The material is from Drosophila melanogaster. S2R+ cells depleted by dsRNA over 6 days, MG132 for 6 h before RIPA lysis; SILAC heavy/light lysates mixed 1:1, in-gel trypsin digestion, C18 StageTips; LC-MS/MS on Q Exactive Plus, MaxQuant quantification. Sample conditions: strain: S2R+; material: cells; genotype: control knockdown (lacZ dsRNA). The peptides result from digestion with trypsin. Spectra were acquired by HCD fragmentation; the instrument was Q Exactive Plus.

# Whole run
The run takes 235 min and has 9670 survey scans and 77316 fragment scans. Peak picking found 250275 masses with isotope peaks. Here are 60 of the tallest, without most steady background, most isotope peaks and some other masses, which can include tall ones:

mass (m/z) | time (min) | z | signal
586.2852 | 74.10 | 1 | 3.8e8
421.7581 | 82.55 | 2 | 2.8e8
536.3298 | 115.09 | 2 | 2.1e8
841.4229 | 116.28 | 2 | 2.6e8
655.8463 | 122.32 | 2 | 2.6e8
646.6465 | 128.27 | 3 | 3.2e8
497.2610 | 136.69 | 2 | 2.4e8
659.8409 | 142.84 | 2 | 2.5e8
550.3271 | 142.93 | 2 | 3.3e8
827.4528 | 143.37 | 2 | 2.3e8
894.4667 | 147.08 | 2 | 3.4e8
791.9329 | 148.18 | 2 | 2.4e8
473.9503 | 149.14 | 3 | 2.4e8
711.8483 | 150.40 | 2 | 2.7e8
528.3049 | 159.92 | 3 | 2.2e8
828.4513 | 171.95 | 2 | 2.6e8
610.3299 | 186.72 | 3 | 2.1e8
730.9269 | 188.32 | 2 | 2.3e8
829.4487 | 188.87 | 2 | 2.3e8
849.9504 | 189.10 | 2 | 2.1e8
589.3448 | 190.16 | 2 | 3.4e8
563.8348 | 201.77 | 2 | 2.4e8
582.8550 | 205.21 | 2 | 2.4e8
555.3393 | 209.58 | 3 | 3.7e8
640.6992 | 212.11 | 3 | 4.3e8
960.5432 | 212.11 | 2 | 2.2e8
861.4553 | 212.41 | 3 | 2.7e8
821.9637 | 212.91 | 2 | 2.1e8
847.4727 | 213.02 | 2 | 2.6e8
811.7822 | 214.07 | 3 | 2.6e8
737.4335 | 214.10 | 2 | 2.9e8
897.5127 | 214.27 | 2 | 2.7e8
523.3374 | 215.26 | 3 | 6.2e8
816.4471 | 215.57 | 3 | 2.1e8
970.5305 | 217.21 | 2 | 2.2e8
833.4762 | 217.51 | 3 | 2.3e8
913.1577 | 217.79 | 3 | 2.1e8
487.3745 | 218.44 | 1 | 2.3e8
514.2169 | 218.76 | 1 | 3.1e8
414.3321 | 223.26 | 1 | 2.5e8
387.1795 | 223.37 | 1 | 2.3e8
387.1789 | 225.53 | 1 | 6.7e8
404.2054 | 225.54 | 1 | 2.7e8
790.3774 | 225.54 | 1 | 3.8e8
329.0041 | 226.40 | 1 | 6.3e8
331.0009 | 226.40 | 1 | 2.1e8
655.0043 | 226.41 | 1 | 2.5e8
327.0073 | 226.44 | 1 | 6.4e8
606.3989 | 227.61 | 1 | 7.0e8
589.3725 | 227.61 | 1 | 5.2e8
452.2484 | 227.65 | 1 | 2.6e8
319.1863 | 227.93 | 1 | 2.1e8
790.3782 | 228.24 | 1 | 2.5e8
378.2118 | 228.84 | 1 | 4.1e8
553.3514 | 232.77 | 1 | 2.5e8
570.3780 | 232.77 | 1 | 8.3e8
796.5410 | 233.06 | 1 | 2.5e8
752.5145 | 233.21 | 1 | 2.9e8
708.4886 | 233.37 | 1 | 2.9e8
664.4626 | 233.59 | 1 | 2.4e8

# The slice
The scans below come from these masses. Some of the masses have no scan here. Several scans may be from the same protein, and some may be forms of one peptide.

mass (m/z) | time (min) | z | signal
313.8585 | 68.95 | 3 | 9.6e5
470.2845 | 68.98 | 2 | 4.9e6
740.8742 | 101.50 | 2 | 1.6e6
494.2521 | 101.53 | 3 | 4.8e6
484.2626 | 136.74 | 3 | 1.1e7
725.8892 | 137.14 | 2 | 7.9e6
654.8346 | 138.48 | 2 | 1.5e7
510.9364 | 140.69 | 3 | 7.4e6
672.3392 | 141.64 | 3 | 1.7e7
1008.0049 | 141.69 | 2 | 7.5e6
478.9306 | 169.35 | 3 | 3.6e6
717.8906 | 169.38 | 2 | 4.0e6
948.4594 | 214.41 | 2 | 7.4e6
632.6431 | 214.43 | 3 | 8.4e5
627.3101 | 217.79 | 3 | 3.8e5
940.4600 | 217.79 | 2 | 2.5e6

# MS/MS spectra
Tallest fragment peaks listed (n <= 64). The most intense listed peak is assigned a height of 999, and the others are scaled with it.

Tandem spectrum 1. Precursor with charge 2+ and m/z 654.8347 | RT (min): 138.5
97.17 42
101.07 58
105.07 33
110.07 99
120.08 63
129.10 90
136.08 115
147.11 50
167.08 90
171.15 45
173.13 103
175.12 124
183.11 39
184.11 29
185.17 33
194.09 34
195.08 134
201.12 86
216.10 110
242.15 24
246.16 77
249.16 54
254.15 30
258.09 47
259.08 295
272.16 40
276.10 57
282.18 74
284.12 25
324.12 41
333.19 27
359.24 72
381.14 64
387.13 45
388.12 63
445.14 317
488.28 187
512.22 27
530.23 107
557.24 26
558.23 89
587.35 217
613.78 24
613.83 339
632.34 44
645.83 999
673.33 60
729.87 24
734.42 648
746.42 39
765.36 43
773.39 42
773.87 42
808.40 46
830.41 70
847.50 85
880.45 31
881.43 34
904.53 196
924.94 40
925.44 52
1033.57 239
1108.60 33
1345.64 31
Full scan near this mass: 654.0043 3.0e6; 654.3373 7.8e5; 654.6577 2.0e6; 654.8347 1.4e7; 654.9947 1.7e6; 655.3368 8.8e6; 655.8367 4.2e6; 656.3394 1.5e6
Peptide call: QM(ox)EGIFVEIAR
Match confidence: firm
Protein: DNA damage-binding protein 1 (pic, Q9XYZ5)
Explained peaks:
645.83: precursor-H2O^2
734.42: y6
445.14: b4-NH3
259.08: b2-NH3
1033.57: y9
587.35: y5
904.53: y8
488.28: y4
175.12: y1
558.23: b5-NH3
847.50: y7
246.16: y2
359.24: y3
388.12: b3-NH3
120.08: Imm-F
101.07: a1
276.10: b2
258.09: b2-H2O
387.13: b3-H2O
557.24: b5-H2O

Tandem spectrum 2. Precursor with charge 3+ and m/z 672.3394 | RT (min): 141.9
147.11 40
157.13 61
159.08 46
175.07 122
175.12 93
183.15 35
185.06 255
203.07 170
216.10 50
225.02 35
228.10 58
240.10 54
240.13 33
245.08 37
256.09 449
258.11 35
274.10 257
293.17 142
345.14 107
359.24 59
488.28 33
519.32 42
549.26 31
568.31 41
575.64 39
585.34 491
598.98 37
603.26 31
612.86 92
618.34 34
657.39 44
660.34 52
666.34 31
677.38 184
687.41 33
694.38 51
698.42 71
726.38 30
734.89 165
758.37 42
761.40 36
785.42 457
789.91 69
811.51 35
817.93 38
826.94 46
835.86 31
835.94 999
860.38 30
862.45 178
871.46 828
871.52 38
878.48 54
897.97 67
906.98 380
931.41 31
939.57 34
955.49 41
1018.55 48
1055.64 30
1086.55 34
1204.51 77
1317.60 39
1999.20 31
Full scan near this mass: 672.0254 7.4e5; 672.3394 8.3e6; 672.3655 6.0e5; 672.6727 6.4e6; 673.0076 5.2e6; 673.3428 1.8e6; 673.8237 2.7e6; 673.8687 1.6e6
Peptide call: DSAATTDEERQLLPELAR
Match confidence: firm
Protein: DNA damage-binding protein 1 (pic, Q9XYZ5)
Explained peaks:
835.94: y14^2
871.46: y15^2
585.34: y5
785.42: y13^2
256.09: b3-H2O
906.98: y16^2
274.10: b3
185.06: b2-H2O
677.38: y11^2
862.45: y15-H2O^2
203.07: b2
734.89: y12^2
293.17: y5^2
175.07: a2
345.14: b4
175.12: y1
612.86: y10^2
1204.51: b11
698.42: y6
897.97: y16-H2O^2
359.24: y3
826.94: y14-H2O^2
159.08: internal SA
568.31: y5-NH3
1317.60: b12
245.08: internal DE
811.51: y7
939.57: y8
488.28: y4
666.34: precursor-H2O^3
726.38: y12-NH3^2

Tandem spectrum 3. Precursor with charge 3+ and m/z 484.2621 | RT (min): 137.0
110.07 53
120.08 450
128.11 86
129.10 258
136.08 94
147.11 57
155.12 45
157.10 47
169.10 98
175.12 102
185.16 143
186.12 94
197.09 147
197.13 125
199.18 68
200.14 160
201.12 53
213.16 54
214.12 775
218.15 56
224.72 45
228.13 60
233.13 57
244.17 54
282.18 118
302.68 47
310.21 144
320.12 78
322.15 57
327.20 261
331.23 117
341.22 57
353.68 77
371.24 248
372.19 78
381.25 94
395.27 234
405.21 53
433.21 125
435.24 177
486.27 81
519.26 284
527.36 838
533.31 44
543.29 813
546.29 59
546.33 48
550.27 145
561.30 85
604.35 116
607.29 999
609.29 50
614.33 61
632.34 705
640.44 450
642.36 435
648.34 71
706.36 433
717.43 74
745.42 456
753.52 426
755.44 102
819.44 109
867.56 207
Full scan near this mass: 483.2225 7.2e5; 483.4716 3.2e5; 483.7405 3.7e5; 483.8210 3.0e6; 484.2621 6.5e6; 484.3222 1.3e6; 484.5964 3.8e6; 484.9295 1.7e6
Peptide call: AKGDFILVGDLM(ox)R
Match confidence: firm
Protein: DNA damage-binding protein 1 (pic, Q9XYZ5)
Explained peaks:
607.29: y5
543.29: y5-CH4SO
632.34: b6
745.42: b7
120.08: b3-H2O^2
642.36: y6-CH4SO
706.36: y6
519.26: b5
371.24: y3-CH4SO
435.24: y3
200.14: b2
550.27: y4
433.21: internal GDFI
604.35: a6
819.44: y7
755.44: y7-CH4SO
175.12: y1
486.27: y4-CH4SO
372.19: b4
320.12: internal GDF
353.68: y6^2
717.43: a7
614.33: b6-H2O
322.15: y2

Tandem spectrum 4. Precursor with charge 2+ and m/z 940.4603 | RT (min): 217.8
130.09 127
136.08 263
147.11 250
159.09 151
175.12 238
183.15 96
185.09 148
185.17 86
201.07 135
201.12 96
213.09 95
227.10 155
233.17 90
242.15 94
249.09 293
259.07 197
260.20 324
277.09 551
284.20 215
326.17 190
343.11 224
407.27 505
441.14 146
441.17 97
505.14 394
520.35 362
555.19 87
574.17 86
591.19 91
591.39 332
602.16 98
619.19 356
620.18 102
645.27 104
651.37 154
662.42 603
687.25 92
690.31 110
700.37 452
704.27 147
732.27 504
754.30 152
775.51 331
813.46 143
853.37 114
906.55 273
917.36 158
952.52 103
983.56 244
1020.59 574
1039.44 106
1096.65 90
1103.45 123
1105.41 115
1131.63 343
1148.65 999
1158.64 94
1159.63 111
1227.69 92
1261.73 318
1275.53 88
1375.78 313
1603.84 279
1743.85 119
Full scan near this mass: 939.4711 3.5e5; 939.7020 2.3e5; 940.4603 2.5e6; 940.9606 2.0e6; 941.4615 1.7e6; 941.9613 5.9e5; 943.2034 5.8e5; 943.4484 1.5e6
Peptide call: M(ox)EC(nem)NIQNMIAALFLK
Match confidence: firm
Protein: DNA damage-binding protein 1 (pic, Q9XYZ5)
Explained peaks:
1148.65: y10
662.42: y6
1020.59: y9
277.09: b2
407.27: y3
732.27: b5
505.14: b3
520.35: y4
619.19: b4
1131.63: y10-NH3
591.39: y5
775.51: y7
260.20: y2
1261.73: y11
1375.78: y12
249.09: a2
1603.84: y13
906.55: y8
147.11: y1
343.11: internal C(nem)N
259.07: b2-H2O
704.27: a5
441.14: b3-CH4SO
130.09: y1-NH3
1105.41: b8
602.16: b4-NH3
213.09: b2-CH4SO
242.15: internal IQ
591.19: a4
555.19: b4-CH4SO

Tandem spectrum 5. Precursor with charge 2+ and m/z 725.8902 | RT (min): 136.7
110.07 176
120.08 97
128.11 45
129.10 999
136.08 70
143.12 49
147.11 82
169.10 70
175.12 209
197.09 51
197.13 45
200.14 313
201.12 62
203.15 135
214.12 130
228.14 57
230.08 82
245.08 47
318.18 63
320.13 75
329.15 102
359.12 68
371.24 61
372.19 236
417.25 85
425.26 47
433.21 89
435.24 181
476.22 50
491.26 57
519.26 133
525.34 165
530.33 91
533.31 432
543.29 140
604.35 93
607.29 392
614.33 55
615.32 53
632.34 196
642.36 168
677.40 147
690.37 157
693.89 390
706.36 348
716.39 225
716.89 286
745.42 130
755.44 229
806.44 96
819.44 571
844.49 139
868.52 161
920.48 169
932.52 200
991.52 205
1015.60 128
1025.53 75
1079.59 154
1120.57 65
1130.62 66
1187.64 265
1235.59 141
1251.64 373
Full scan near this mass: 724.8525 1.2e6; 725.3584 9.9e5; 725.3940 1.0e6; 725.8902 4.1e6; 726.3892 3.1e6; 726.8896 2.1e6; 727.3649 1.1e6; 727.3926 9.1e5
The same neutral mass as scan 3, in a different charge state and at about the same time. The peaks in common include scan 3's b5, b6, b7, y1, y3, y5, y6 and y7.
Peptide call: AKGDFILVGDLM(ox)R
Match confidence: firm
Protein: DNA damage-binding protein 1 (pic, Q9XYZ5)
Explained peaks:
819.44: y7
607.29: y5
693.89: precursor-CH4SO^2
1251.64: y11
706.36: y6
200.14: b2
716.89: precursor-H2O^2
1187.64: y11-CH4SO
372.19: b4
755.44: y7-CH4SO
175.12: y1
932.52: y8
632.34: b6
435.24: y3
642.36: y6-CH4SO
868.52: y8-CH4SO
690.37: y12^2
1079.59: y9
543.29: y5-CH4SO
844.49: b8
519.26: b5
745.42: b7
1015.60: y9-CH4SO
120.08: Imm-F
604.35: a6
433.21: internal GDFI
320.13: internal GDF
1130.62: y10-CH4SO
371.24: y3-CH4SO
491.26: a5
614.33: b6-H2O

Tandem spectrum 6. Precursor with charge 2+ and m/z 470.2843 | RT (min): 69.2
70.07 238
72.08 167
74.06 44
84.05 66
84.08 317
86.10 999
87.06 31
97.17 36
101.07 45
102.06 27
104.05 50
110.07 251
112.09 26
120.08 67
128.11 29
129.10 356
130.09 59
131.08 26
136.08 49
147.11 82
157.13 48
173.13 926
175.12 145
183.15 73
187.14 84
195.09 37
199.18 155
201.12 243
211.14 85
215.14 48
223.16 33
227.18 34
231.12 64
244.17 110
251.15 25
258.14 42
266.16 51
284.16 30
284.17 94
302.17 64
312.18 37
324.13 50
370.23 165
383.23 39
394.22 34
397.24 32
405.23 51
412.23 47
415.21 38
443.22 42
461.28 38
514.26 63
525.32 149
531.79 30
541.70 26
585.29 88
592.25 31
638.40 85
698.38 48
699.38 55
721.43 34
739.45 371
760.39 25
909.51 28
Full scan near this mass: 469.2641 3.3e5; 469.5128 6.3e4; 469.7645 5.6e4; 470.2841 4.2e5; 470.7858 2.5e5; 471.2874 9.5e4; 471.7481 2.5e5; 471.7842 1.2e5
Peptide call: SITLLQHK
Match confidence: firm
Protein: DNA damage-binding protein 1 (pic, Q9XYZ5)
Explained peaks:
86.10: Imm-L/I
173.13: a2
739.45: y6
129.10: y1-H2O
84.08: Imm-K-NH3
110.07: Imm-H
201.12: b2
370.23: y6^2
525.32: y4
284.17: y2
638.40: y5
187.14: internal IT-CO
147.11: y1
84.05: Imm-Q-NH3
302.17: b3
130.09: y1-NH3
266.16: y2-H2O
215.14: internal IT
412.23: y3
101.07: Imm-Q
74.06: Imm-T
461.28: precursor-H2O^2
394.22: y3-H2O
721.43: y6-H2O
397.24: b4-H2O
284.16: b3-H2O
Likely interfering peptide: LIKNDDKHPLIAAMHR, 4+, precursor 468.76. Ions: y1 175.12, b2 227.18, y2 312.18, y3 443.22, y4 514.26, y5 585.29, y6 698.38

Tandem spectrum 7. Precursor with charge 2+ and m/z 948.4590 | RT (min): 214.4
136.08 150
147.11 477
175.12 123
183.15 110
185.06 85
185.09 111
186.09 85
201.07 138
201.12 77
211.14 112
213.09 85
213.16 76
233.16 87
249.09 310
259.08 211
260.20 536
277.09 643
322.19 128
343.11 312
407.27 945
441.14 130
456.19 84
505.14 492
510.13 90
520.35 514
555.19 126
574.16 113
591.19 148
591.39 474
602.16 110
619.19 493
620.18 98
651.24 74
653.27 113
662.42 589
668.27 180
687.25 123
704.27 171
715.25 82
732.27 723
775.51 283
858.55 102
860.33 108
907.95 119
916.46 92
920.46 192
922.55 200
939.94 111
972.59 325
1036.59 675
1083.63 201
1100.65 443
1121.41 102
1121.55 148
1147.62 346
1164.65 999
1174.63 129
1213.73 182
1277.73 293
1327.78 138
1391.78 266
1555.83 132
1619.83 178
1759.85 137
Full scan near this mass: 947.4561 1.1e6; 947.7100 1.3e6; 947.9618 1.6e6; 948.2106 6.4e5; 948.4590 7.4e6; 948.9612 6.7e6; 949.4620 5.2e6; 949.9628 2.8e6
Compared with scan 4, the neutral mass is about 16.00 Da heavier. The peaks in common include that scan's b5, y1, y2, y3, y4, y5, y6 and y7. Moved by the same mass: scan 4's b8 to 1121.41, y8 to 922.55, y9 to 1036.59, y10 to 1164.65, y11 to 1277.73.
Peptide call: M(ox)EC(nem)NIQNM(ox)IAALFLK
Match confidence: firm
Protein: DNA damage-binding protein 1 (pic, Q9XYZ5)
Explained peaks:
1164.65: y10
407.27: y3
732.27: b5
1036.59: y9
277.09: b2
662.42: y6
260.20: y2
520.35: y4
619.19: b4
505.14: b3
147.11: y1
591.39: y5
1100.65: y10-CH4SO
1147.62: y10-NH3
972.59: y9-CH4SO
343.11: internal C(nem)N
249.09: a2
1277.73: y11
775.51: y7
1391.78: y12
259.08: b2-H2O
922.55: y8
1213.73: y11-CH4SO
668.27: b5-CH4SO
1619.83: y13
704.27: a5
591.19: a4
1327.78: y12-CH4SO
1555.83: y13-CH4SO
441.14: b3-CH4SO
555.19: b4-CH4SO
939.94: precursor-NH3^2
602.16: b4-NH3
860.33: b6
858.55: y8-CH4SO
1121.41: b8
916.46: precursor-CH4SO^2
213.09: b2-CH4SO
456.19: internal C(nem)NI
715.25: b5-NH3

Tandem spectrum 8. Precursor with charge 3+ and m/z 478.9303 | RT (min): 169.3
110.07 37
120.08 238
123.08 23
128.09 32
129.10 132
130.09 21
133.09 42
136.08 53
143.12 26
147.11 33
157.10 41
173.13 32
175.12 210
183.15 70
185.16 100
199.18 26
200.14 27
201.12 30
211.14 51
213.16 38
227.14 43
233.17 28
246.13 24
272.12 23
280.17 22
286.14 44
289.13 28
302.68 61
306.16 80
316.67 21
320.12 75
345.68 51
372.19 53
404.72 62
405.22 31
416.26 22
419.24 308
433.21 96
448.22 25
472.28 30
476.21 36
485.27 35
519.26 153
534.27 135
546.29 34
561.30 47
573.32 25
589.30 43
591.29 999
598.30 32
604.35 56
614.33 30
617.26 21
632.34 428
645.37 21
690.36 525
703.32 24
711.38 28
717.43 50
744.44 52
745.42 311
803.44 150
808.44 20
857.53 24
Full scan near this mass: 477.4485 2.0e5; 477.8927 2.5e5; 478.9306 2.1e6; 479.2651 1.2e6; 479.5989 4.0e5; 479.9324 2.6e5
Relative to scan 3, the neutral mass is about 16.00 Da lighter. Shared peaks include that scan's b2, b4, b5, b6, b7 and y1. Shifted by that mass: scan 3's y2 to 306.16, y3 to 419.24, y4 to 534.27, y5 to 591.29, y6 to 690.36.
Peptide call: AKGDFILVGDLMR
Match confidence: firm
Protein: DNA damage-binding protein 1 (pic, Q9XYZ5)
Explained peaks:
591.29: y5
690.36: y6
632.34: b6
745.42: b7
419.24: y3
120.08: b3-H2O^2
175.12: y1
519.26: b5
803.44: y7
534.27: y4
129.10: internal VG-CO
185.16: internal LV-CO
433.21: internal GDFI
306.16: y2
320.12: internal GDF
604.35: a6
372.19: b4
345.68: y6^2
717.43: a7
286.14: internal GDL
157.10: internal VG
213.16: internal LV
614.33: b6-H2O
289.13: y2-NH3
200.14: b2
448.22: internal KGDF
272.12: internal VGD
316.67: b6^2

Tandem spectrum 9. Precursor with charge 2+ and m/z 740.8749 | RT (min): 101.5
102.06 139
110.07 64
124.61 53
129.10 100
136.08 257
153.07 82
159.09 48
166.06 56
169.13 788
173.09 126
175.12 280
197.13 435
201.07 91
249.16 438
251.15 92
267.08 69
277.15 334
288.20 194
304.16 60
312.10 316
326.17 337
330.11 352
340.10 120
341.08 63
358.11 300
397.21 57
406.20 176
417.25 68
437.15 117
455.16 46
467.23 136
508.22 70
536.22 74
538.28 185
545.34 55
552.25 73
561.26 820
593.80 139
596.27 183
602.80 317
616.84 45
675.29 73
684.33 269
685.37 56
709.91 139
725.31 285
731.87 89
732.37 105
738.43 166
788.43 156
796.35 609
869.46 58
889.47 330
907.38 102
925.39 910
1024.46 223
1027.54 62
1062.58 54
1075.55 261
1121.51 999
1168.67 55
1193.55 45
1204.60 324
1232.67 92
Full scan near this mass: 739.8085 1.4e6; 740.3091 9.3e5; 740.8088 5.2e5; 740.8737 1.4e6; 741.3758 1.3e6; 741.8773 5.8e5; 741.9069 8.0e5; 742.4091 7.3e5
Peptide call: LYEWTNEKELR
Match confidence: firm
Protein: DNA damage-binding protein 1 (pic, Q9XYZ5)
Explained peaks:
249.16: a2
277.15: b2
889.47: y7
1204.60: y9
602.80: y9^2
175.12: y1
684.33: y10^2
1075.55: y8
136.08: Imm-Y
288.20: y2
538.28: y8^2
406.20: b3
788.43: y6
593.80: y9-H2O^2
102.06: Imm-E
732.37: precursor-NH3^2
731.87: precursor-H2O^2
417.25: y3
545.34: y4
159.09: Imm-W
1193.55: b9
Likely interfering peptide: EC(nem)PVEAEEYER, 2+, precursor 739.81. Ions: y2 304.16, b2 358.11, b3 455.16, y3 467.23, y4 596.27, y5 725.31, y6 796.35, y7 925.39, y8 1024.46, y9 1121.51

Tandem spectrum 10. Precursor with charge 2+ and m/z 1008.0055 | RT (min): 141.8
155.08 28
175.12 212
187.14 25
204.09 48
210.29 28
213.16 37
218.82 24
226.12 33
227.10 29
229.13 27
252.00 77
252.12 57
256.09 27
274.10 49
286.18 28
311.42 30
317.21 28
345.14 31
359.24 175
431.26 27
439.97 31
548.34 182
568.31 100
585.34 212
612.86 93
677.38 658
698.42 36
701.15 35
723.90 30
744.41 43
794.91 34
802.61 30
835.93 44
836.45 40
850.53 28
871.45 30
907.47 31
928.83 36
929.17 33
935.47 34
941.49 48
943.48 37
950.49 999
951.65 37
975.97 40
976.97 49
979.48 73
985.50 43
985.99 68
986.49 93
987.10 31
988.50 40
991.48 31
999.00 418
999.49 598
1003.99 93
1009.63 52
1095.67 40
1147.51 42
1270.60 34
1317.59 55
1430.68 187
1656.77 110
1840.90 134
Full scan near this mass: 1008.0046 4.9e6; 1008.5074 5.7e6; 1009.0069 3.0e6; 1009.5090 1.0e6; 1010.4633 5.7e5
Same neutral mass as scan 2, at another charge and at about the same time. Recurring here: scan 2's y1, y3, y5, y6, y10^2, y11^2, y14^2 and y15^2.
Peptide call: DSAATTDEERQLLPELAR
Match confidence: firm
Protein: DNA damage-binding protein 1 (pic, Q9XYZ5)
Explained peaks:
950.49: y17^2
677.38: y11^2
999.49: precursor-NH3^2
999.00: precursor-H2O^2
585.34: y5
175.12: y1
1430.68: b13
548.34: y9^2
359.24: y3
1840.90: b17
1656.77: b15
568.31: y5-NH3
612.86: y10^2
1317.59: b12
274.10: b3
941.49: y17-H2O^2
835.93: y14^2
1095.67: y9
698.42: y6
345.14: b4
871.45: y15^2
227.10: internal PE
256.09: b3-H2O
229.13: y2-NH3

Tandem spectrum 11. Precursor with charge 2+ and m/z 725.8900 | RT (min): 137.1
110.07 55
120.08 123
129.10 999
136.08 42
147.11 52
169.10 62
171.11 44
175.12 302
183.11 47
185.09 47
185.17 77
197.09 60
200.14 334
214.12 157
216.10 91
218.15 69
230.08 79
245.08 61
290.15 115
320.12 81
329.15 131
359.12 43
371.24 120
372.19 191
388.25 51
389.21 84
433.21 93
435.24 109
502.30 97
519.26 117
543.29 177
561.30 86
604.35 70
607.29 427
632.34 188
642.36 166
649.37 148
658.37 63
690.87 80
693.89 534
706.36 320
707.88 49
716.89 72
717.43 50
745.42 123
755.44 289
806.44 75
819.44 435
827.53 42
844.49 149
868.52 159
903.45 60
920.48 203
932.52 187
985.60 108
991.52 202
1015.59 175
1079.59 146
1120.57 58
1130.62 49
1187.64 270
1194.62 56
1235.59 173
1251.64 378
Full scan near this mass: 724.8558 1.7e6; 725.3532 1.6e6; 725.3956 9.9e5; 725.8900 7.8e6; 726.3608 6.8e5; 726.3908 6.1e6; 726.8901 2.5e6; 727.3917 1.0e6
Same precursor as scan 5 and at about the same time. Shared peaks include scan 5's y1, y3, y5, y6, y7, y8, y9 and y11.
Peptide call: AKGDFILVGDLM(ox)R
Match confidence: firm
Protein: DNA damage-binding protein 1 (pic, Q9XYZ5)
Explained peaks:
693.89: precursor-CH4SO^2
819.44: y7
607.29: y5
1251.64: y11
200.14: b2
706.36: y6
175.12: y1
755.44: y7-CH4SO
1187.64: y11-CH4SO
372.19: b4
632.34: b6
932.52: y8
543.29: y5-CH4SO
1015.59: y9-CH4SO
642.36: y6-CH4SO
868.52: y8-CH4SO
844.49: b8
1079.59: y9
745.42: b7
120.08: Imm-F
371.24: y3-CH4SO
519.26: b5
435.24: y3
433.21: internal GDFI
320.12: internal GDF
716.89: precursor-H2O^2
604.35: a6
1194.62: y10
717.43: a7
1130.62: y10-CH4SO
183.11: b2-NH3

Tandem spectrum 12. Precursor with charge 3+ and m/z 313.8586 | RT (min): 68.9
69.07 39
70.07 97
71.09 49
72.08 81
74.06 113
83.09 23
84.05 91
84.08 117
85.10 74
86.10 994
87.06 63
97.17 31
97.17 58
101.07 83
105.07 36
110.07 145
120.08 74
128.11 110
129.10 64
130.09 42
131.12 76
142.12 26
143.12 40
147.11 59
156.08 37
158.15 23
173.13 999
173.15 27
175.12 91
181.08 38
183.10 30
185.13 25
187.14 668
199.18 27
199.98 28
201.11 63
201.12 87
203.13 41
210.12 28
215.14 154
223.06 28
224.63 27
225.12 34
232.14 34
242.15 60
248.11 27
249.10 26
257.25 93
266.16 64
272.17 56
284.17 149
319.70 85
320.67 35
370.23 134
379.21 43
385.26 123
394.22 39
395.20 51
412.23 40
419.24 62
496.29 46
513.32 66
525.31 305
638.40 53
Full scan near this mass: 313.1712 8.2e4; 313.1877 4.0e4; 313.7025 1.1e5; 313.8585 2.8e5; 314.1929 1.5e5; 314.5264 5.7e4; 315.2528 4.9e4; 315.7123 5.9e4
The same neutral mass as scan 6, in a different charge state and at about the same time. The peaks in common include scan 6's b2, y1, y2, y3, y4, y5 and y6^2.
Peptide call: SITLLQHK
Match confidence: firm
Protein: DNA damage-binding protein 1 (pic, Q9XYZ5)
Explained peaks:
173.13: a2
86.10: Imm-L/I
187.14: internal IT-CO
525.31: y4
215.14: internal IT
284.17: y2
110.07: Imm-H
370.23: y6^2
84.08: Imm-K-NH3
74.06: y1^2
84.05: Imm-Q-NH3
201.12: b2
319.70: y5^2
101.07: Imm-Q
129.10: y1-H2O
266.16: y2-H2O
242.15: internal LQ
147.11: y1
638.40: y5
395.20: y3-NH3
379.21: internal LQH
130.09: y1-NH3
412.23: y3
394.22: y3-H2O

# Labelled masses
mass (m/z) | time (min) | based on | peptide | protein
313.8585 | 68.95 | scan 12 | SITLLQHK | pic
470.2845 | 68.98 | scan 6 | SITLLQHK | pic
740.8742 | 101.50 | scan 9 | LYEWTNEKELR | pic
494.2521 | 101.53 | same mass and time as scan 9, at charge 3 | LYEWTNEKELR | pic
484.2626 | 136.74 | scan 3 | AKGDFILVGDLM(ox)R | pic
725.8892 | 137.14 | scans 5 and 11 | AKGDFILVGDLM(ox)R | pic
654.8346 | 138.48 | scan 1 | QM(ox)EGIFVEIAR | pic
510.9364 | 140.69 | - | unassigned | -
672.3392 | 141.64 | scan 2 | DSAATTDEERQLLPELAR | pic
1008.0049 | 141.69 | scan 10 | DSAATTDEERQLLPELAR | pic
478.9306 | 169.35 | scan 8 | AKGDFILVGDLMR | pic
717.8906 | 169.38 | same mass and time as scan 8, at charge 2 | AKGDFILVGDLMR | pic
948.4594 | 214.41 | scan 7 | M(ox)EC(nem)NIQNM(ox)IAALFLK | pic
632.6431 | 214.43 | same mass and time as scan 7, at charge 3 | M(ox)EC(nem)NIQNM(ox)IAALFLK | pic
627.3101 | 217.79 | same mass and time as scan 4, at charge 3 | M(ox)EC(nem)NIQNMIAALFLK | pic
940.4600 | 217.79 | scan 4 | M(ox)EC(nem)NIQNMIAALFLK | pic

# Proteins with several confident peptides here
- Scans 1, 2, 3, 4, 5, 6, 7, 8, 9, 10, 11 and 12: 6 peptides of DNA damage-binding protein 1 (pic, Q9XYZ5). These scans cover residues 891-948 and 981-998 of its 1140 residues.